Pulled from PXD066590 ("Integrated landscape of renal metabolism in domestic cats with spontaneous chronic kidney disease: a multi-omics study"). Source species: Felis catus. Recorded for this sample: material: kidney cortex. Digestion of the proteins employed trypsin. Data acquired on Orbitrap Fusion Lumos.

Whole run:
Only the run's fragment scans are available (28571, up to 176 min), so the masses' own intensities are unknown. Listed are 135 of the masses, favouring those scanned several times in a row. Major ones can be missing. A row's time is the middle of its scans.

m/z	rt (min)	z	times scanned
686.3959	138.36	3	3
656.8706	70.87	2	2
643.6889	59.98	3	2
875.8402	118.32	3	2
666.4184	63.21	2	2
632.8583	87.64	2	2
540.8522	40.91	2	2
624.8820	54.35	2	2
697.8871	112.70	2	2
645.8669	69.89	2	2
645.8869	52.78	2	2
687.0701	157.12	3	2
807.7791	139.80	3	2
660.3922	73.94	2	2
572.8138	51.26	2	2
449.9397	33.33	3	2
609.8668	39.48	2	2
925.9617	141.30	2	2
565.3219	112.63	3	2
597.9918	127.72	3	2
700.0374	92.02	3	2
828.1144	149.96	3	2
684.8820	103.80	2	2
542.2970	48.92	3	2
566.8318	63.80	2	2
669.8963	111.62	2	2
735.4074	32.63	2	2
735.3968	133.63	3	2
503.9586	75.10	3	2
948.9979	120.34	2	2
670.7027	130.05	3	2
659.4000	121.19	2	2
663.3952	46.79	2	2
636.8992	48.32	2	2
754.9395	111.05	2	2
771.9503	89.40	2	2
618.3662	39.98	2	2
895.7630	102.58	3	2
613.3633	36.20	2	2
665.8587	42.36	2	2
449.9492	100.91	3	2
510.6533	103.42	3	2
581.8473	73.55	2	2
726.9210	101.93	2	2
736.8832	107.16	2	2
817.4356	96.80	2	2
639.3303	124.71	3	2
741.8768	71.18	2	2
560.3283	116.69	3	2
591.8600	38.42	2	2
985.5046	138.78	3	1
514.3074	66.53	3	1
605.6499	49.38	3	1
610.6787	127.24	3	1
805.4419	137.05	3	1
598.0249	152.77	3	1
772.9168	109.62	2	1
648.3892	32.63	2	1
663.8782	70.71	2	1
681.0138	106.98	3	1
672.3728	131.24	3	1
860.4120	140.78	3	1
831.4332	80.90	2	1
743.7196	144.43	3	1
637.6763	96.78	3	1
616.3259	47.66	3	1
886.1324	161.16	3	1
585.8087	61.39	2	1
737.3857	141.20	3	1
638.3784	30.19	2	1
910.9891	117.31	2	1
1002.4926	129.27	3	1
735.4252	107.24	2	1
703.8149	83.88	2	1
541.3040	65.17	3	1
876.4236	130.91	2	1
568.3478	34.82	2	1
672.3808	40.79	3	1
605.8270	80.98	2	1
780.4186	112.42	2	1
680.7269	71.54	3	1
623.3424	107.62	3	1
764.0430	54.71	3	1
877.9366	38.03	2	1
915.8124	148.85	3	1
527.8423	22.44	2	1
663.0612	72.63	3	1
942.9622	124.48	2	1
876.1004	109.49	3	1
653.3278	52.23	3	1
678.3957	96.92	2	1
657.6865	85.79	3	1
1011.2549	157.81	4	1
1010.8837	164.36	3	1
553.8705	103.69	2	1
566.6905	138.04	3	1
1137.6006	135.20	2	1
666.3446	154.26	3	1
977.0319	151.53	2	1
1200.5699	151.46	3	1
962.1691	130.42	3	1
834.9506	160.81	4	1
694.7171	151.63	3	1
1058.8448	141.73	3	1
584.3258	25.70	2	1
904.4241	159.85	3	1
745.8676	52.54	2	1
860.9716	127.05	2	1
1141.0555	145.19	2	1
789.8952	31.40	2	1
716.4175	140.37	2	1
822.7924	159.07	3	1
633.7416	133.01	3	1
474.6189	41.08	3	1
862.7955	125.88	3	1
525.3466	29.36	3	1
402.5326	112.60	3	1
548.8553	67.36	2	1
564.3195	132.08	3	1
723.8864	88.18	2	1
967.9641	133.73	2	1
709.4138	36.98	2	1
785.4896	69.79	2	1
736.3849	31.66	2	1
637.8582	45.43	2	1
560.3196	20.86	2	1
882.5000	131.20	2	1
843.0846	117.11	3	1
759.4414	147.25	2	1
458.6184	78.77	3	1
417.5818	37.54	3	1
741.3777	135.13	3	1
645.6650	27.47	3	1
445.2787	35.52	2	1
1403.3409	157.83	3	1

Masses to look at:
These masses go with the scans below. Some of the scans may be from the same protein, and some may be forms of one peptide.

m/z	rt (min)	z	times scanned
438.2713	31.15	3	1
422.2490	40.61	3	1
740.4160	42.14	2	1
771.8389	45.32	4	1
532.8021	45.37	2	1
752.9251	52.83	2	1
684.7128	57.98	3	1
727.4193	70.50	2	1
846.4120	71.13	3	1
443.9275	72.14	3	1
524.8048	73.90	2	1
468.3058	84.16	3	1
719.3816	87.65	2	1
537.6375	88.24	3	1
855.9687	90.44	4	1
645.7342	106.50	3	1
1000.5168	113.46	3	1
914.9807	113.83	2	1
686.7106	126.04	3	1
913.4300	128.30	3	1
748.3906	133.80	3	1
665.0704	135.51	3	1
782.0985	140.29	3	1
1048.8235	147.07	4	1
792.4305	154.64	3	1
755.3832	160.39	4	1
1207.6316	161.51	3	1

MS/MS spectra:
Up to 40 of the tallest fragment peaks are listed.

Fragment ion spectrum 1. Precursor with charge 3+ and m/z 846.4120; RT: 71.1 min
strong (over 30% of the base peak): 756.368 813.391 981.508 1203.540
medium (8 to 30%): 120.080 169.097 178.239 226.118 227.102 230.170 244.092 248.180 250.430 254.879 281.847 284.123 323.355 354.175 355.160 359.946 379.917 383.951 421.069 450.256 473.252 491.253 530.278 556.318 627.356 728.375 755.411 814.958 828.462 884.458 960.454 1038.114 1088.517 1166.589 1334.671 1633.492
Call: [+229.1629]-GEGGPEGFQDPAGQPEQAGGPGLR, 99%
Source protein: IF rod domain-containing protein (NES, A0ABI7WPZ5)
Assigned peaks: 981.508 is y10, 1203.540 is b10, 813.391 is b7, 756.368 is b6, 627.356 is y7, 1334.671 is y14, 755.411 is y8, 169.097 is internal PA, 530.278 is b4, 884.458 is y9, 230.170 is intact tag, 120.080 is imm(F), 1088.517 is b9, 960.454 is b8, 355.160 is internal QPE, 728.375 is a6, 1166.589 is y12, 354.175 is internal PAGQ, 284.123 is internal GPE, 556.318 is y6, 244.092 is internal QD, 226.118 is internal QP, 491.253 is y10++, 473.252 is b3, 227.102 is internal PE

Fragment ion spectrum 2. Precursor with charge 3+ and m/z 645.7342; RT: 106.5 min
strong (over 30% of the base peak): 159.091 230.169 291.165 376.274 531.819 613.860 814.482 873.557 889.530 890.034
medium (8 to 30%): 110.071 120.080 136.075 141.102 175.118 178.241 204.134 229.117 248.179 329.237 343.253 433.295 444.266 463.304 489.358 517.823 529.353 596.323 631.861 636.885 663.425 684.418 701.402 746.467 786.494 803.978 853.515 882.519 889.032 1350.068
Call: [+229.1629]-VDNFK[+229.1629]PLSLSK[+229.1629], 99%
Source protein: Transmembrane protein 43 (TMEM43, A0ABI7XBY5)
Assigned peaks: 230.169 is intact tag, 873.557 is y6, 376.274 is y1, 531.819 is b5++, 636.885 is b7++, 444.266 is b2, 746.467 is y9++, 663.425 is y4, 329.237 is b1, 463.304 is y2, 803.978 is y10++, 120.080 is imm(F)

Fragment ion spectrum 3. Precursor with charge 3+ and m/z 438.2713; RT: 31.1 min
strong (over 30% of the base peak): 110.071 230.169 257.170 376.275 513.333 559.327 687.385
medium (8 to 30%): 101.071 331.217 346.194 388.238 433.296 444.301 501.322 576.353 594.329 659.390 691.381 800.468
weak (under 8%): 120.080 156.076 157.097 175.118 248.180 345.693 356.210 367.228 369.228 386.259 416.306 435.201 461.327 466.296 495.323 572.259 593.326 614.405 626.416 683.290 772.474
Call: [+229.1629]-TIDQIHK[+229.1629], 99%
Source protein: Eukaryotic translation initiation factor 4 gamma 1 (EIF4G1, A0ABI7YJP0)
Assigned peaks: 559.327 is b3, 376.275 is y1, 513.333 is y2, 687.385 is b4, 257.170 is y2++, 110.071 is imm(H), 230.169 is intact tag, 444.301 is b2, 659.390 is a4, 331.217 is b1, 800.468 is b5, 101.071 is imm(Q), 772.474 is a5, 369.228 is y4-NH3++, 626.416 is y3, 495.323 is y2-H2O, 416.306 is a2

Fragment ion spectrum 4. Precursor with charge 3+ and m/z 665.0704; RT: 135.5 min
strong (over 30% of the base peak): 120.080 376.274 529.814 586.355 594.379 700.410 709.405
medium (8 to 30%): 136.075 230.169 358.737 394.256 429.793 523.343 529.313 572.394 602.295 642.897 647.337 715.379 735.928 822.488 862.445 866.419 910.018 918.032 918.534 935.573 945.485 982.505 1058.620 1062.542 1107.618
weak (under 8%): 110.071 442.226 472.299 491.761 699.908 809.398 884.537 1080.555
Call: [+229.1629]-K[+229.1629]EAVGDLLDAFK[+229.1629], 99%
Source protein: Eukaryotic translation initiation factor 4 gamma 1 (EIF4G1, A0ABI7YJP0)
Assigned peaks: 529.814 is b6++, 700.410 is b9++, 120.080 is imm(F), 376.274 is y1, 586.355 is b7++, 709.405 is y4, 594.379 is y3, 230.169 is intact tag, 394.256 is b3++, 523.343 is y2, 642.897 is b8++, 822.488 is y5, 935.573 is y6, 358.737 is b2++, 1107.618 is y8, 1058.620 is b6, 735.928 is b10++, 472.299 is b5++

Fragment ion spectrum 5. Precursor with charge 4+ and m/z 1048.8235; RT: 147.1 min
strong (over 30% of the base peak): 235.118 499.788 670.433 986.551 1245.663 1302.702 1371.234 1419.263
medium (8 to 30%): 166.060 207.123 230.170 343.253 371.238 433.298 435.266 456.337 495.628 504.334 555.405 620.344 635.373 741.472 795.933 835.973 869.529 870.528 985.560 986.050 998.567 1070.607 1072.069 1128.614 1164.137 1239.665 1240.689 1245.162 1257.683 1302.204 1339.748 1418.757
Call: [+229.1629]-ILVDAQEATSVPHIYAIGDVAEGRPELTPTAIMAGK[+229.1629], 90%
Source protein: thioredoxin-disulfide reductase (NADPH) (TXNRD2, A0ABI7ZHH9)
Assigned peaks: 1245.663 is y22++ M+1, 1419.263 is y25++ M+1, 670.433 is b4, 433.298 is y2, 998.567 is b7, 870.528 is b6 M+1, 869.529 is b6, 741.472 is b5, 1245.162 is y22++, 1239.665 is b10-H2O, 230.170 is intact tag, 456.337 is b2, 635.373 is y4, 504.334 is y3, 795.933 is b13++, 1257.683 is b10, 835.973 is y14++, 555.405 is b3, 343.253 is b1, 1418.757 is y25++

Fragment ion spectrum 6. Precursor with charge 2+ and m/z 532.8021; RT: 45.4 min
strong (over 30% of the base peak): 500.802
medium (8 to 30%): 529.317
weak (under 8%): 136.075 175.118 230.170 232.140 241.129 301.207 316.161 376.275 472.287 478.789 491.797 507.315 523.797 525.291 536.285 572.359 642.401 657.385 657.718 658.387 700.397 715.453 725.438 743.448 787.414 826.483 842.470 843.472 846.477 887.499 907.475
Call: [+229.1629]-ALDLTM[+15.9949]R, 99%
Source protein: Cytochrome b-c1 complex subunit 7 (UQCRB, A0ABI7YQP3)
Assigned peaks: 500.802 is p-CH4SO++, 529.317 is b3, 472.287 is y4-CH4SO, 230.170 is intact tag, 743.448 is b5, 175.118 is y1, 642.401 is b4, 523.797 is p-H2O++, 536.285 is y4, 301.207 is b1, 700.397 is y6-CH4SO, 725.438 is b5-H2O, 715.453 is a5, 826.483 is b6-CH4SO

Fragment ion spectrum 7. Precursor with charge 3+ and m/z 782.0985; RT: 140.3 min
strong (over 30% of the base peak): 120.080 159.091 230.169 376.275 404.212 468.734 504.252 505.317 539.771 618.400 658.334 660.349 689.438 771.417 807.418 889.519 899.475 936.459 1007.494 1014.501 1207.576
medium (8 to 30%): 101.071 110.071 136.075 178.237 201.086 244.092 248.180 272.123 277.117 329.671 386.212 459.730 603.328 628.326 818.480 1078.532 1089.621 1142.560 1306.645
Call: [+229.1629]-GQQDIQDQLSLAEALEK[+229.1629], 99%
Source protein: Interferon-induced GTP-binding protein Mx1 (MX1, A0ABI7XYM1)
Assigned peaks: 658.334 is b4, 376.275 is y1, 771.417 is b5, 505.317 is y2, 899.475 is b6, 618.400 is y3, 230.169 is intact tag, 1014.501 is b7, 689.438 is y4, 889.519 is y6, 818.480 is y5, 1142.560 is b8, 101.071 is imm(Q), 272.123 is internal AEA

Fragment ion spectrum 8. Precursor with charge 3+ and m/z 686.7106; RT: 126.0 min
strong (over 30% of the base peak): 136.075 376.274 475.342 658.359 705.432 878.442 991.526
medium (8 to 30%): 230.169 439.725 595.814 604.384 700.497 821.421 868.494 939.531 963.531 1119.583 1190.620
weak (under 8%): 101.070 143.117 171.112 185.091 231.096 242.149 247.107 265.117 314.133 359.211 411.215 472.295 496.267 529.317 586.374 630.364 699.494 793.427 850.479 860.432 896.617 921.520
Call: [+229.1629]-ELGEYGLQAYTEVK[+229.1629], 99%
Source protein: Aldehyde dehydrogenase domain-containing protein (ALDH2, A0ABI8ADG5)
Assigned peaks: 878.442 is b6, 705.432 is y4, 475.342 is y2, 658.359 is b4, 376.274 is y1, 136.075 is imm(Y), 991.526 is b7, 604.384 is y3, 868.494 is y5, 821.421 is b5, 939.531 is y6, 1119.583 is b8, 230.169 is intact tag, 1190.620 is b9, 963.531 is a7, 101.070 is imm(Q), 529.317 is b3, 359.211 is b1, 472.295 is b2, 242.149 is internal LQ, 860.432 is b6-H2O, 630.364 is a4, 793.427 is a5, 850.479 is y5-H2O, 586.374 is y3-H2O, 143.117 is internal LG-CO, 921.520 is y6-H2O, 171.112 is internal LG, 247.107 is internal YT-H2O, 231.096 is internal TE, 265.117 is internal YT

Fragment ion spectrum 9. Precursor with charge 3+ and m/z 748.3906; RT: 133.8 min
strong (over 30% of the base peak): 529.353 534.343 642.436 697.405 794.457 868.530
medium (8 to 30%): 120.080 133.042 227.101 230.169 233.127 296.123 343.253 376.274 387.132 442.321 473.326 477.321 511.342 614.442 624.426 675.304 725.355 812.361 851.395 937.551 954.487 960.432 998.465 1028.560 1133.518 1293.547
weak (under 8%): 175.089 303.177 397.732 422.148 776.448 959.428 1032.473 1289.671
Call: [+229.1629]-IVSLPEC[+57.0215]FNC[+57.0215]PYGTK[+229.1629], 99%
Source protein: Omega-amidase NIT2 (NIT2, A0ABI7X8I0)
Assigned peaks: 794.457 is y5, 642.436 is b4, 534.343 is y3, 529.353 is b3, 697.405 is y4, 868.530 is b6, 133.042 is imm(C(cam)), 120.080 is imm(F), 376.274 is y1, 230.169 is intact tag, 624.426 is b4-H2O, 1028.560 is b7, 442.321 is b2, 477.321 is y2, 343.253 is b1, 614.442 is a4, 954.487 is y6, 227.101 is internal PE, 387.132 is internal PEC[+57.0215], 511.342 is b3-H2O, 422.148 is internal C[+57.0215]FN, 776.448 is y5-H2O, 1289.671 is b9, 397.732 is y5++

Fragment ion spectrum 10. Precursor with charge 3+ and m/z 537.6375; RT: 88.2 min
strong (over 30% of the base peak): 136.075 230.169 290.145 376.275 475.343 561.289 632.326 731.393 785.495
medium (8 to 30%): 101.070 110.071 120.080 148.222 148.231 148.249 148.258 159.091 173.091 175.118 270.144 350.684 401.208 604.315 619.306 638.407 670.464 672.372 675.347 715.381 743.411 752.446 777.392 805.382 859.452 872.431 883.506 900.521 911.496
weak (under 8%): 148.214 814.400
Call: [+229.1629]-MAEAVQNYVK[+229.1629], 99%
Source protein: thioredoxin-disulfide reductase (NADPH) (TXNRD2, A0ABI7ZHH9)
Assigned peaks: 376.275 is y1, 475.343 is y2, 136.075 is imm(Y), 632.326 is b4, 230.169 is intact tag, 731.393 is b5, 561.289 is b3, 638.407 is y3, 752.446 is y4, 101.070 is imm(Q), 859.452 is b6

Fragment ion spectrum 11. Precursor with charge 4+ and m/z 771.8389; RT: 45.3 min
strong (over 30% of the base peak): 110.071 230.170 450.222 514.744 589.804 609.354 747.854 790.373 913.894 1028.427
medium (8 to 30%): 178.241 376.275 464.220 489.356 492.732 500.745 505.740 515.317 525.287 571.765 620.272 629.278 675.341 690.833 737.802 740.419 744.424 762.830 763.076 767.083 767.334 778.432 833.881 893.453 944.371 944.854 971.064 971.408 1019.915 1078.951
Call: none found

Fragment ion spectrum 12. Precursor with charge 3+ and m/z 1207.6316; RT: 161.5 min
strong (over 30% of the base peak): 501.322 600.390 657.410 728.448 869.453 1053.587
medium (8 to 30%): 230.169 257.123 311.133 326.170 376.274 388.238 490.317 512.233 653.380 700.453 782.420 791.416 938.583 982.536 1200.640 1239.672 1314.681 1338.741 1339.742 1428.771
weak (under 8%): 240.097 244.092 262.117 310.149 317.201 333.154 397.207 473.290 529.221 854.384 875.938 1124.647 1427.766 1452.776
Call: [+229.1629]-SALVGAPLDADVNEEGVQQALNFALSEYNK[+229.1629], 99%
Source protein: Cystatin C (CST3, D5MTH1)
Assigned peaks: 728.448 is b6, 657.410 is b5, 869.453 is y5, 600.390 is b4, 501.322 is b3, 982.536 is y6, 230.169 is intact tag, 653.380 is y3, 512.233 is internal PLDAD, 490.317 is y2, 376.274 is y1, 1239.672 is b11, 782.420 is y4, 1200.640 is y8, 326.170 is internal PLD, 1314.681 is y9, 1339.742 is b12 M+1, 938.583 is b8, 388.238 is b2, 700.453 is a6, 1428.771 is y10 M+1, 1338.741 is b12, 257.123 is internal QQ, 1124.647 is b10, 1427.766 is y10, 244.092 is internal NE, 397.207 is internal APLD, 317.201 is b1, 1452.776 is b13, 262.117 is internal NF, 473.290 is y2-NH3, 333.154 is internal NFA

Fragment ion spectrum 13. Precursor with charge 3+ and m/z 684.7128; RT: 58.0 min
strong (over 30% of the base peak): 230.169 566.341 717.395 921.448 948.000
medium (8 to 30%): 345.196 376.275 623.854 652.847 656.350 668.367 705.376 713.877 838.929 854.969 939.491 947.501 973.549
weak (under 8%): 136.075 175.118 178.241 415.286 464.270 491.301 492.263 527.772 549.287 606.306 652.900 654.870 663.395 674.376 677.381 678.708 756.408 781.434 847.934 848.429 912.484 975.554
Call: no peptide assigned

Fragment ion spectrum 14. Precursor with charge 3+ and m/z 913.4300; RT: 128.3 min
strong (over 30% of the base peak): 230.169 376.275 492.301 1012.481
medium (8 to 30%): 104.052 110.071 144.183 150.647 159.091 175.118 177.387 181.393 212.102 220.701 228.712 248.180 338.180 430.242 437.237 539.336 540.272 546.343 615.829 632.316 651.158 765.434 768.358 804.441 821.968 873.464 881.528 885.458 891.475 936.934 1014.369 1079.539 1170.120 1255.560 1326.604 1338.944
Call: [+229.1629]-YVPGSASMGTTMAGADPFTGNSAYR, 90%
Source protein: Phospholipase A2 activating protein (PLAA, A0ABI7YV21)
Assigned peaks: 1012.481 is y9, 230.169 is intact tag, 492.301 is b2, 1255.560 is y12, 873.464 is b7-H2O, 891.475 is b7, 1326.604 is y13, 1079.539 is b9, 104.052 is imm(M), 768.358 is y7, 175.118 is y1, 804.441 is b6, 338.180 is y2

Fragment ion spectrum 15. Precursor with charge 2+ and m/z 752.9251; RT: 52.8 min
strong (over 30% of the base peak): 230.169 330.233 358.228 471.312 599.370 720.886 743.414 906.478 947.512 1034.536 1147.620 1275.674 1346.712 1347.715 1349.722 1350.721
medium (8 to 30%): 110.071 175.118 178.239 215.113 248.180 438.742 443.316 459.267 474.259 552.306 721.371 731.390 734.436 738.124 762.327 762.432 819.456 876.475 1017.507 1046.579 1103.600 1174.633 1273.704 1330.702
Call: [+229.1629]-QLQYGGAVGAVGR, 99%
Source protein: Toll interacting protein (TOLLIP, A0ABI7W756)
Assigned peaks: 358.228 is b1, 230.169 is intact tag, 1147.620 is y12, 906.478 is y10, 1034.536 is y11, 947.512 is b7, 599.370 is b3, 471.312 is b2, 743.414 is y9, 330.233 is a1, 876.475 is b6, 1174.633 is b10, 175.118 is y1, 1046.579 is b8, 762.432 is b4, 459.267 is y5, 215.113 is y2-NH3, 1103.600 is b9, 1273.704 is b11, 819.456 is b5, 1017.507 is y11-NH3, 734.436 is a4, 443.316 is a2

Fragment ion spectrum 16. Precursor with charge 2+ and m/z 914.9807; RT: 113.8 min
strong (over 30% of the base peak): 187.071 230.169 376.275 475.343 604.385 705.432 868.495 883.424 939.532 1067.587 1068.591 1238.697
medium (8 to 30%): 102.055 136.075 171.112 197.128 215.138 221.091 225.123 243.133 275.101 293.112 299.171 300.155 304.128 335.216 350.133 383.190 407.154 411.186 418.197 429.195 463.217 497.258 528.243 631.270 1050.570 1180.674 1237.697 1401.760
Compared with scan 8, the neutral mass is about 229.16 Da lighter. Shared peaks include that scan's y1, y2, y3, y4, y5 and y6. Shifted by that mass: scan 8's b2 to 243.133, b3 to 300.155, b4 to 429.195.
Call: ELGEYGLQAYTEVK[+229.1629], 99%
Source protein: Aldehyde dehydrogenase domain-containing protein (ALDH2, A0ABI8ADG5)
Assigned peaks: 376.275 is y1, 705.432 is y4, 939.532 is y6, 868.495 is y5, 187.071 is internal GE, 475.343 is y2, 1068.591 is y7 M+1, 604.385 is y3, 1067.587 is y7, 230.169 is intact tag, 215.138 is a2, 136.075 is imm(Y), 411.186 is b4-H2O, 1237.697 is y9, 1050.570 is y7-NH3, 350.133 is internal GEY, 631.270 is b6-H2O, 300.155 is b3, 225.123 is b2-H2O, 1180.674 is y8, 407.154 is internal GEYG, 243.133 is b2, 102.055 is a1, 293.112 is internal EY, 299.171 is internal GLQ, 171.112 is internal LG, 463.217 is internal LGEY, 221.091 is internal YG, 275.101 is internal EY-H2O, 429.195 is b4

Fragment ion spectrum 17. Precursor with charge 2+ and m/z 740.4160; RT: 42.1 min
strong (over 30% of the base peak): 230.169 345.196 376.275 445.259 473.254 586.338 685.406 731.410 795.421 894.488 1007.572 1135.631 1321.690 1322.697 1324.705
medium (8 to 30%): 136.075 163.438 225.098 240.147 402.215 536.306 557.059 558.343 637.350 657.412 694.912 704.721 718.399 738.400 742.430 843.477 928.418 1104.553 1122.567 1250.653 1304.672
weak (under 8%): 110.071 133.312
Call: [+229.1629]-DGALVGTTC[+57.0215]K[+229.1629], 99%
Source protein: Coronin (LOC101093982, A0ABI7WHQ9)
Assigned peaks: 795.421 is y5, 586.338 is b4, 473.254 is b3, 685.406 is b5, 230.169 is intact tag, 894.488 is y6, 345.196 is b1, 1007.572 is y7, 376.275 is y1, 731.410 is p-H2O++, 1135.631 is y9, 445.259 is a3, 558.343 is a4, 637.350 is y3, 738.400 is y4, 843.477 is b7, 536.306 is y2, 1104.553 is b9, 742.430 is b6, 657.412 is a5, 402.215 is b2

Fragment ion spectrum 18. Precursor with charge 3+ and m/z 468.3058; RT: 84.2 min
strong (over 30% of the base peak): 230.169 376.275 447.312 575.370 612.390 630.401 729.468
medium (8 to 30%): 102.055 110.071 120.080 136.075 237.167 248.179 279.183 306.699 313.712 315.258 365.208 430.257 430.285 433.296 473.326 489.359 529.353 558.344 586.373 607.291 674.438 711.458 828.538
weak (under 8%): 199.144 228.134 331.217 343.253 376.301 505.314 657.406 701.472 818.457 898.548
Call: [+229.1629]-LSVTVVQAK[+229.1629], 99%
Source protein: Toll interacting protein (TOLLIP, A0ABI7W756)
Assigned peaks: 630.401 is b4, 376.275 is y1, 447.312 is y2, 575.370 is y3, 612.390 is b4-H2O, 729.468 is b5, 230.169 is intact tag, 529.353 is b3, 711.458 is b5-H2O, 430.285 is b2, 558.344 is y3-NH3, 674.438 is y4, 315.258 is a1, 828.538 is b6, 343.253 is b1, 228.134 is internal VQ, 701.472 is a5, 199.144 is internal VV, 657.406 is y4-NH3

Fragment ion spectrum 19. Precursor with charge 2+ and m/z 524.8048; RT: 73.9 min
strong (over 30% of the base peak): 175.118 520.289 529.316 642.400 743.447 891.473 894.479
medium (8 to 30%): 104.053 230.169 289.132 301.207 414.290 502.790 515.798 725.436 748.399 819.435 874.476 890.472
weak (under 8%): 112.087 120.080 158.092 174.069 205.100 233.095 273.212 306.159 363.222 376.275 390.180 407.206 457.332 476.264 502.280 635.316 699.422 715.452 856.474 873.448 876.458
Relative to scan 6, this peptide measures about 15.99 Da lighter. Shared peaks include scan 6's b1, b3, b4, b5 and y1. Shifted by that mass: scan 6's y4 to 520.289.
Call: [+229.1629]-ALDLTMR, 99%
Source protein: Cytochrome b-c1 complex subunit 7 (UQCRB, A0ABI7YQP3)
Assigned peaks: 529.316 is b3, 520.289 is y4, 743.447 is b5, 175.118 is y1, 642.400 is b4, 230.169 is intact tag, 725.436 is b5-H2O, 289.132 is y2-NH3, 748.399 is y6, 301.207 is b1, 515.798 is p-H2O++, 414.290 is b2, 104.053 is imm(M), 158.092 is y1-NH3, 635.316 is y5, 273.212 is a1, 856.474 is b6-H2O, 390.180 is y3-NH3, 715.452 is a5, 306.159 is y2, 407.206 is y3, 112.087 is imm(R-NH3), 502.280 is y4-H2O, 205.100 is internal TM-CO, 233.095 is internal TM

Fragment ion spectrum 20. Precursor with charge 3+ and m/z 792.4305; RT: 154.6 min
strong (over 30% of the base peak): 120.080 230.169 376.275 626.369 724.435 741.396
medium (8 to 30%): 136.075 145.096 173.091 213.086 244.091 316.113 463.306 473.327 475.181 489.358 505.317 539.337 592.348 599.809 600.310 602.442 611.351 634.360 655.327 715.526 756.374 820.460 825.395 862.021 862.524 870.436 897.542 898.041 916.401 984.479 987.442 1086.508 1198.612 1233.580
Call: [+229.1629]-FYN[+0.9840]TC[+57.0215]AVFGPDGTLLIK[+229.1629], 95%
Source protein: Omega-amidase NIT2 (NIT2, A0ABI7X8I0)
Assigned peaks: 376.275 is y1, 230.169 is intact tag, 120.080 is imm(F), 987.442 is b6, 489.358 is y2, 602.442 is y3, 1086.508 is b7, 655.327 is b3, 136.075 is imm(Y), 715.526 is y4, 1233.580 is b8, 916.401 is b5, 756.374 is b4

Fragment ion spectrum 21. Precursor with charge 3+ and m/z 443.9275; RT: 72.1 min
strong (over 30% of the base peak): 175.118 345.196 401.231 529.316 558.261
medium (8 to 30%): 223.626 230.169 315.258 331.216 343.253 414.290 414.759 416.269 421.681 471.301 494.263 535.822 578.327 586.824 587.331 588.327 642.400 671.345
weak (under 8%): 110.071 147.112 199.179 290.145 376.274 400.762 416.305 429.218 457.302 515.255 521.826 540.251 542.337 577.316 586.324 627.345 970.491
Call: [+229.1629]-LADLIERDR, 99%
Source protein: Aldehyde dehydrogenase domain-containing protein (ALDH2, A0ABI8ADG5)
Assigned peaks: 529.316 is b3, 401.231 is y6++, 558.261 is y4-NH3, 175.118 is y1, 230.169 is intact tag, 343.253 is b1, 642.400 is b4, 671.345 is y5-NH3, 315.258 is a1, 414.290 is b2, 578.327 is b8++, 223.626 is y3++, 494.263 is y8++, 970.491 is y8-NH3, 290.145 is y2, 429.218 is y3-NH3

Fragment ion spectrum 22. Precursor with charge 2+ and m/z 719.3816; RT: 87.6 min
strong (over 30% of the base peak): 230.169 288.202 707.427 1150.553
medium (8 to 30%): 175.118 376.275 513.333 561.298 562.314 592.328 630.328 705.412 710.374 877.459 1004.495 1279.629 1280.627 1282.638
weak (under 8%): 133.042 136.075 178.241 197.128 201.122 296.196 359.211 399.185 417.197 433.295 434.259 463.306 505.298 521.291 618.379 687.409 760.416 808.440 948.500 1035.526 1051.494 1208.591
Call: [+229.1629]-GFSALGDASDIR, 99%
Source protein: Metalloproteinase inhibitor 1 (TIMP1, A0ABI7W0N2)
Assigned peaks: 288.202 is y2, 1150.553 is b10, 230.169 is intact tag, 877.459 is b7, 175.118 is y1, 561.298 is y5, 592.328 is b4, 705.412 is b5, 1004.495 is y10, 710.374 is p-H2O++, 521.291 is b3, 434.259 is b2, 1035.526 is b9, 948.500 is b8

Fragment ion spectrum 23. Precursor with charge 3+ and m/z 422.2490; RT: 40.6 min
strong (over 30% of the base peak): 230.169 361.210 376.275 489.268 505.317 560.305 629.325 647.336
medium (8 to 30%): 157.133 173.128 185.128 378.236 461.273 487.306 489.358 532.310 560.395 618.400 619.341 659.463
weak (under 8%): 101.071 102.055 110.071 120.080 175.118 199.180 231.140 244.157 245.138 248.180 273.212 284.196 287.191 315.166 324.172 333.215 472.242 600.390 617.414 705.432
Call: [+229.1629]-MQASIEK[+229.1629], 99%
Source protein: Nucleophosmin (NPM1, A0ABI7YEU4)
Assigned peaks: 505.317 is y2, 376.275 is y1, 489.268 is b2, 560.305 is b3, 647.336 is b4, 361.210 is b1, 230.169 is intact tag, 629.325 is b4-H2O, 618.400 is y3, 487.306 is y2-H2O, 532.310 is a3, 619.341 is a4, 461.273 is a2, 333.215 is a1, 101.071 is imm(Q), 244.157 is y2-H2O++, 705.432 is y4, 472.242 is b2-NH3, 600.390 is y3-H2O, 102.055 is imm(E)

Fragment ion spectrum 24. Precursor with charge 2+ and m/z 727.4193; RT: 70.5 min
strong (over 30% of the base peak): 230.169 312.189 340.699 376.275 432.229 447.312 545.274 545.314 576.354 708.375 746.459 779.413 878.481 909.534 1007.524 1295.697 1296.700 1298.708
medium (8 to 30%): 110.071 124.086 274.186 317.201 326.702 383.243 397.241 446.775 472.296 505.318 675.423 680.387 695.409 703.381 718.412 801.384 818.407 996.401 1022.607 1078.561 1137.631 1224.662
Call: [+229.1629]-SDLYAVEAK[+229.1629], 99%
Source protein: Omega-amidase NIT2 (NIT2, A0ABI7X8I0)
Assigned peaks: 230.169 is intact tag, 432.229 is b2, 779.413 is b5, 376.275 is y1, 708.375 is b4, 1007.524 is b7, 447.312 is y2, 746.459 is y5, 545.314 is b3, 878.481 is b6, 576.354 is y3, 718.412 is p-H2O++, 675.423 is y4, 1022.607 is y7, 1078.561 is b8, 317.201 is b1, 1137.631 is y8

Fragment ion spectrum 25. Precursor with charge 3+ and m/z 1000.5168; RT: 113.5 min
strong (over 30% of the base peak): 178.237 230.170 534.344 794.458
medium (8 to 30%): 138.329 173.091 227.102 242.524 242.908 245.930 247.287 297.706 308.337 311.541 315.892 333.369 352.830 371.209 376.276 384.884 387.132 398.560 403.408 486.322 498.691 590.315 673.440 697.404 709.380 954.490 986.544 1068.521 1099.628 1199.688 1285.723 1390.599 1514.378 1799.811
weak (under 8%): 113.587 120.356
Compared with scan 9, this peptide measures about 756.38 Da heavier. Shared peaks include that scan's y1, y3, y4, y5 and y6. Moved by the same mass: scan 9's b1 to 1099.628 (b9 here), b3 to 1285.723 (b11 here).
Call: EAATQGAK[+229.1629]IVSLPEC[+57.0215]FNC[+57.0215]PYGTK[+229.1629], 90%
Source protein: Omega-amidase NIT2 (NIT2, A0ABI7X8I0)
Assigned peaks: 794.458 is y5, 230.170 is intact tag, 534.344 is y3, 376.276 is y1, 486.322 is internal GAK[+229.1629], 1285.723 is b11, 1099.628 is b9, 954.490 is y6, 986.544 is b8, 697.404 is y4, 387.132 is internal PEC[+57.0215], 173.091 is a2

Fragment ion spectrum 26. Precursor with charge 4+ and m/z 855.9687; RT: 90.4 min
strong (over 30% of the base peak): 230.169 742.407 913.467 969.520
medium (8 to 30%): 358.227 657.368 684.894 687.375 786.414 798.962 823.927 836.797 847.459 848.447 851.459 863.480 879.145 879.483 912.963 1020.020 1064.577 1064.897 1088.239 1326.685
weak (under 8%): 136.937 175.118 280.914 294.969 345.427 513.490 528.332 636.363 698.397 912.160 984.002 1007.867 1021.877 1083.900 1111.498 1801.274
Call: [+229.1629]-QGLEEPQK[+229.1629]DPDEAAALK[+229.1629]PELSSPAGR, 99%
Source protein: IF rod domain-containing protein (NES, A0ABI7WPZ5)
Assigned peaks: 742.407 is b9++, 969.520 is y17++, 913.467 is y9, 230.169 is intact tag, 836.797 is b17+++, 879.483 is y21+++ M+1, 786.414 is b5, 863.480 is y15++, 684.894 is b8++, 848.447 is b11++, 798.962 is y14++, 851.459 is p-H2O++++, 879.145 is y21+++, 358.227 is b1, 657.368 is b4, 687.375 is y7, 912.963 is b12++, 912.160 is b19+++, 984.002 is b14++, 698.397 is internal PQK[+229.1629]D, 1021.877 is y25+++, 175.118 is y1, 528.332 is b3

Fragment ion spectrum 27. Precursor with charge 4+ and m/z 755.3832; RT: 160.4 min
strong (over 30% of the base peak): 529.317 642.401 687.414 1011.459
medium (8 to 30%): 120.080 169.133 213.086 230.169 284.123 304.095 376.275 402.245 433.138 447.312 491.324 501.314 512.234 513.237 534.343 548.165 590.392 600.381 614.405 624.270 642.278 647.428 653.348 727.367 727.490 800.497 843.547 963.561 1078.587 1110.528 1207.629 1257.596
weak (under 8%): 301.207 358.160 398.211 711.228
Call: [+229.1629]-EFFQDDVFPDTAMSWEPVLSAK[+229.1629] at M+1, 90%
Source protein: Coronin (LOC101093982, A0ABI7WHQ9)
Assigned peaks: 1011.459 is b6, 534.343 is y3, 120.080 is imm(F), 376.275 is y1, 843.547 is y6, 1110.528 is b7, 647.428 is y4, 230.169 is intact tag, 1257.596 is b8, 653.348 is b3, 447.312 is y2

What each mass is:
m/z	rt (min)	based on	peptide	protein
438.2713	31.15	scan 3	[+229.1629]-TIDQIHK[+229.1629]	EIF4G1
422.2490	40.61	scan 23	[+229.1629]-MQASIEK[+229.1629]	NPM1
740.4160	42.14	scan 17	[+229.1629]-DGALVGTTC[+57.0215]K[+229.1629]	Coronin (A0ABI7WHQ9)
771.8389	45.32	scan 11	unknown	-
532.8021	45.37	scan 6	[+229.1629]-ALDLTM[+15.9949]R	UQCRB
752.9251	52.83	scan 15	[+229.1629]-QLQYGGAVGAVGR	TOLLIP
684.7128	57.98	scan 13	unknown	-
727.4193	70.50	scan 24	[+229.1629]-SDLYAVEAK[+229.1629]	NIT2
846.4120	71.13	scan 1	[+229.1629]-GEGGPEGFQDPAGQPEQAGGPGLR	NES
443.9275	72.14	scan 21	[+229.1629]-LADLIERDR	ALDH2
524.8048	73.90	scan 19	[+229.1629]-ALDLTMR	UQCRB
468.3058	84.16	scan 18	[+229.1629]-LSVTVVQAK[+229.1629]	TOLLIP
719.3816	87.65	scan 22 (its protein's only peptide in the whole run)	[+229.1629]-GFSALGDASDIR	TIMP1 (rests on one peptide)
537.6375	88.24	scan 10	[+229.1629]-MAEAVQNYVK[+229.1629]	TXNRD2
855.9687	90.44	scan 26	[+229.1629]-QGLEEPQK[+229.1629]DPDEAAALK[+229.1629]PELSSPAGR	NES
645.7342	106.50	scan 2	[+229.1629]-VDNFK[+229.1629]PLSLSK[+229.1629]	TMEM43
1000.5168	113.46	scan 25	EAATQGAK[+229.1629]IVSLPEC[+57.0215]FNC[+57.0215]PYGTK[+229.1629]	NIT2
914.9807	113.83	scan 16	ELGEYGLQAYTEVK[+229.1629]	ALDH2
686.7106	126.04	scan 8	[+229.1629]-ELGEYGLQAYTEVK[+229.1629]	ALDH2
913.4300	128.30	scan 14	[+229.1629]-YVPGSASMGTTMAGADPFTGNSAYR	PLAA
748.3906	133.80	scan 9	[+229.1629]-IVSLPEC[+57.0215]FNC[+57.0215]PYGTK[+229.1629]	NIT2
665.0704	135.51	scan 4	[+229.1629]-K[+229.1629]EAVGDLLDAFK[+229.1629]	EIF4G1
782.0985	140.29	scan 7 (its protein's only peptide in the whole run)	[+229.1629]-GQQDIQDQLSLAEALEK[+229.1629]	MX1 (rests on one peptide)
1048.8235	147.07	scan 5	[+229.1629]-ILVDAQEATSVPHIYAIGDVAEGRPELTPTAIMAGK[+229.1629]	TXNRD2
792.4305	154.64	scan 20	[+229.1629]-FYN[+0.9840]TC[+57.0215]AVFGPDGTLLIK[+229.1629]	NIT2
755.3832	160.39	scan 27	[+229.1629]-EFFQDDVFPDTAMSWEPVLSAK[+229.1629] at M+1	Coronin (A0ABI7WHQ9)
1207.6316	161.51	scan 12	[+229.1629]-SALVGAPLDADVNEEGVQQALNFALSEYNK[+229.1629]	CST3

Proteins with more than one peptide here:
- Scans 1 and 26: 2 peptides of IF rod domain-containing protein (NES, A0ABI7WPZ5). These scans cover residues 1042-1065 and 1129-1154 of its 1628 residues.
- Scans 3 and 4: 2 peptides of Eukaryotic translation initiation factor 4 gamma 1 (EIF4G1, A0ABI7YJP0). These scans cover residues 534-545 and 1011-1017 of its 1610 residues.
- Scans 5 and 10: 2 peptides of thioredoxin-disulfide reductase (NADPH) (TXNRD2, A0ABI7ZHH9). These scans cover residues 104-113 and 317-352 of its 498 residues.
- Scans 8, 16 and 21: 2 peptides of Aldehyde dehydrogenase domain-containing protein (ALDH2, A0ABI8ADG5). These scans cover residues 108-116 and 493-506 of its 596 residues.
- Scans 9, 20, 24 and 25: 4 peptides of Omega-amidase NIT2 (NIT2, A0ABI7X8I0). These scans cover residues 28-50, 91-107 and 264-272 of its 274 residues.
- Scans 15 and 18: 2 peptides of Toll interacting protein (TOLLIP, A0ABI7W756). These scans cover residues 42-63 of its 274 residues.
- Scans 17 and 27: 2 peptides of Coronin (LOC101093982, A0ABI7WHQ9). These scans cover residues 179-188 and 819-840 of its 925 residues.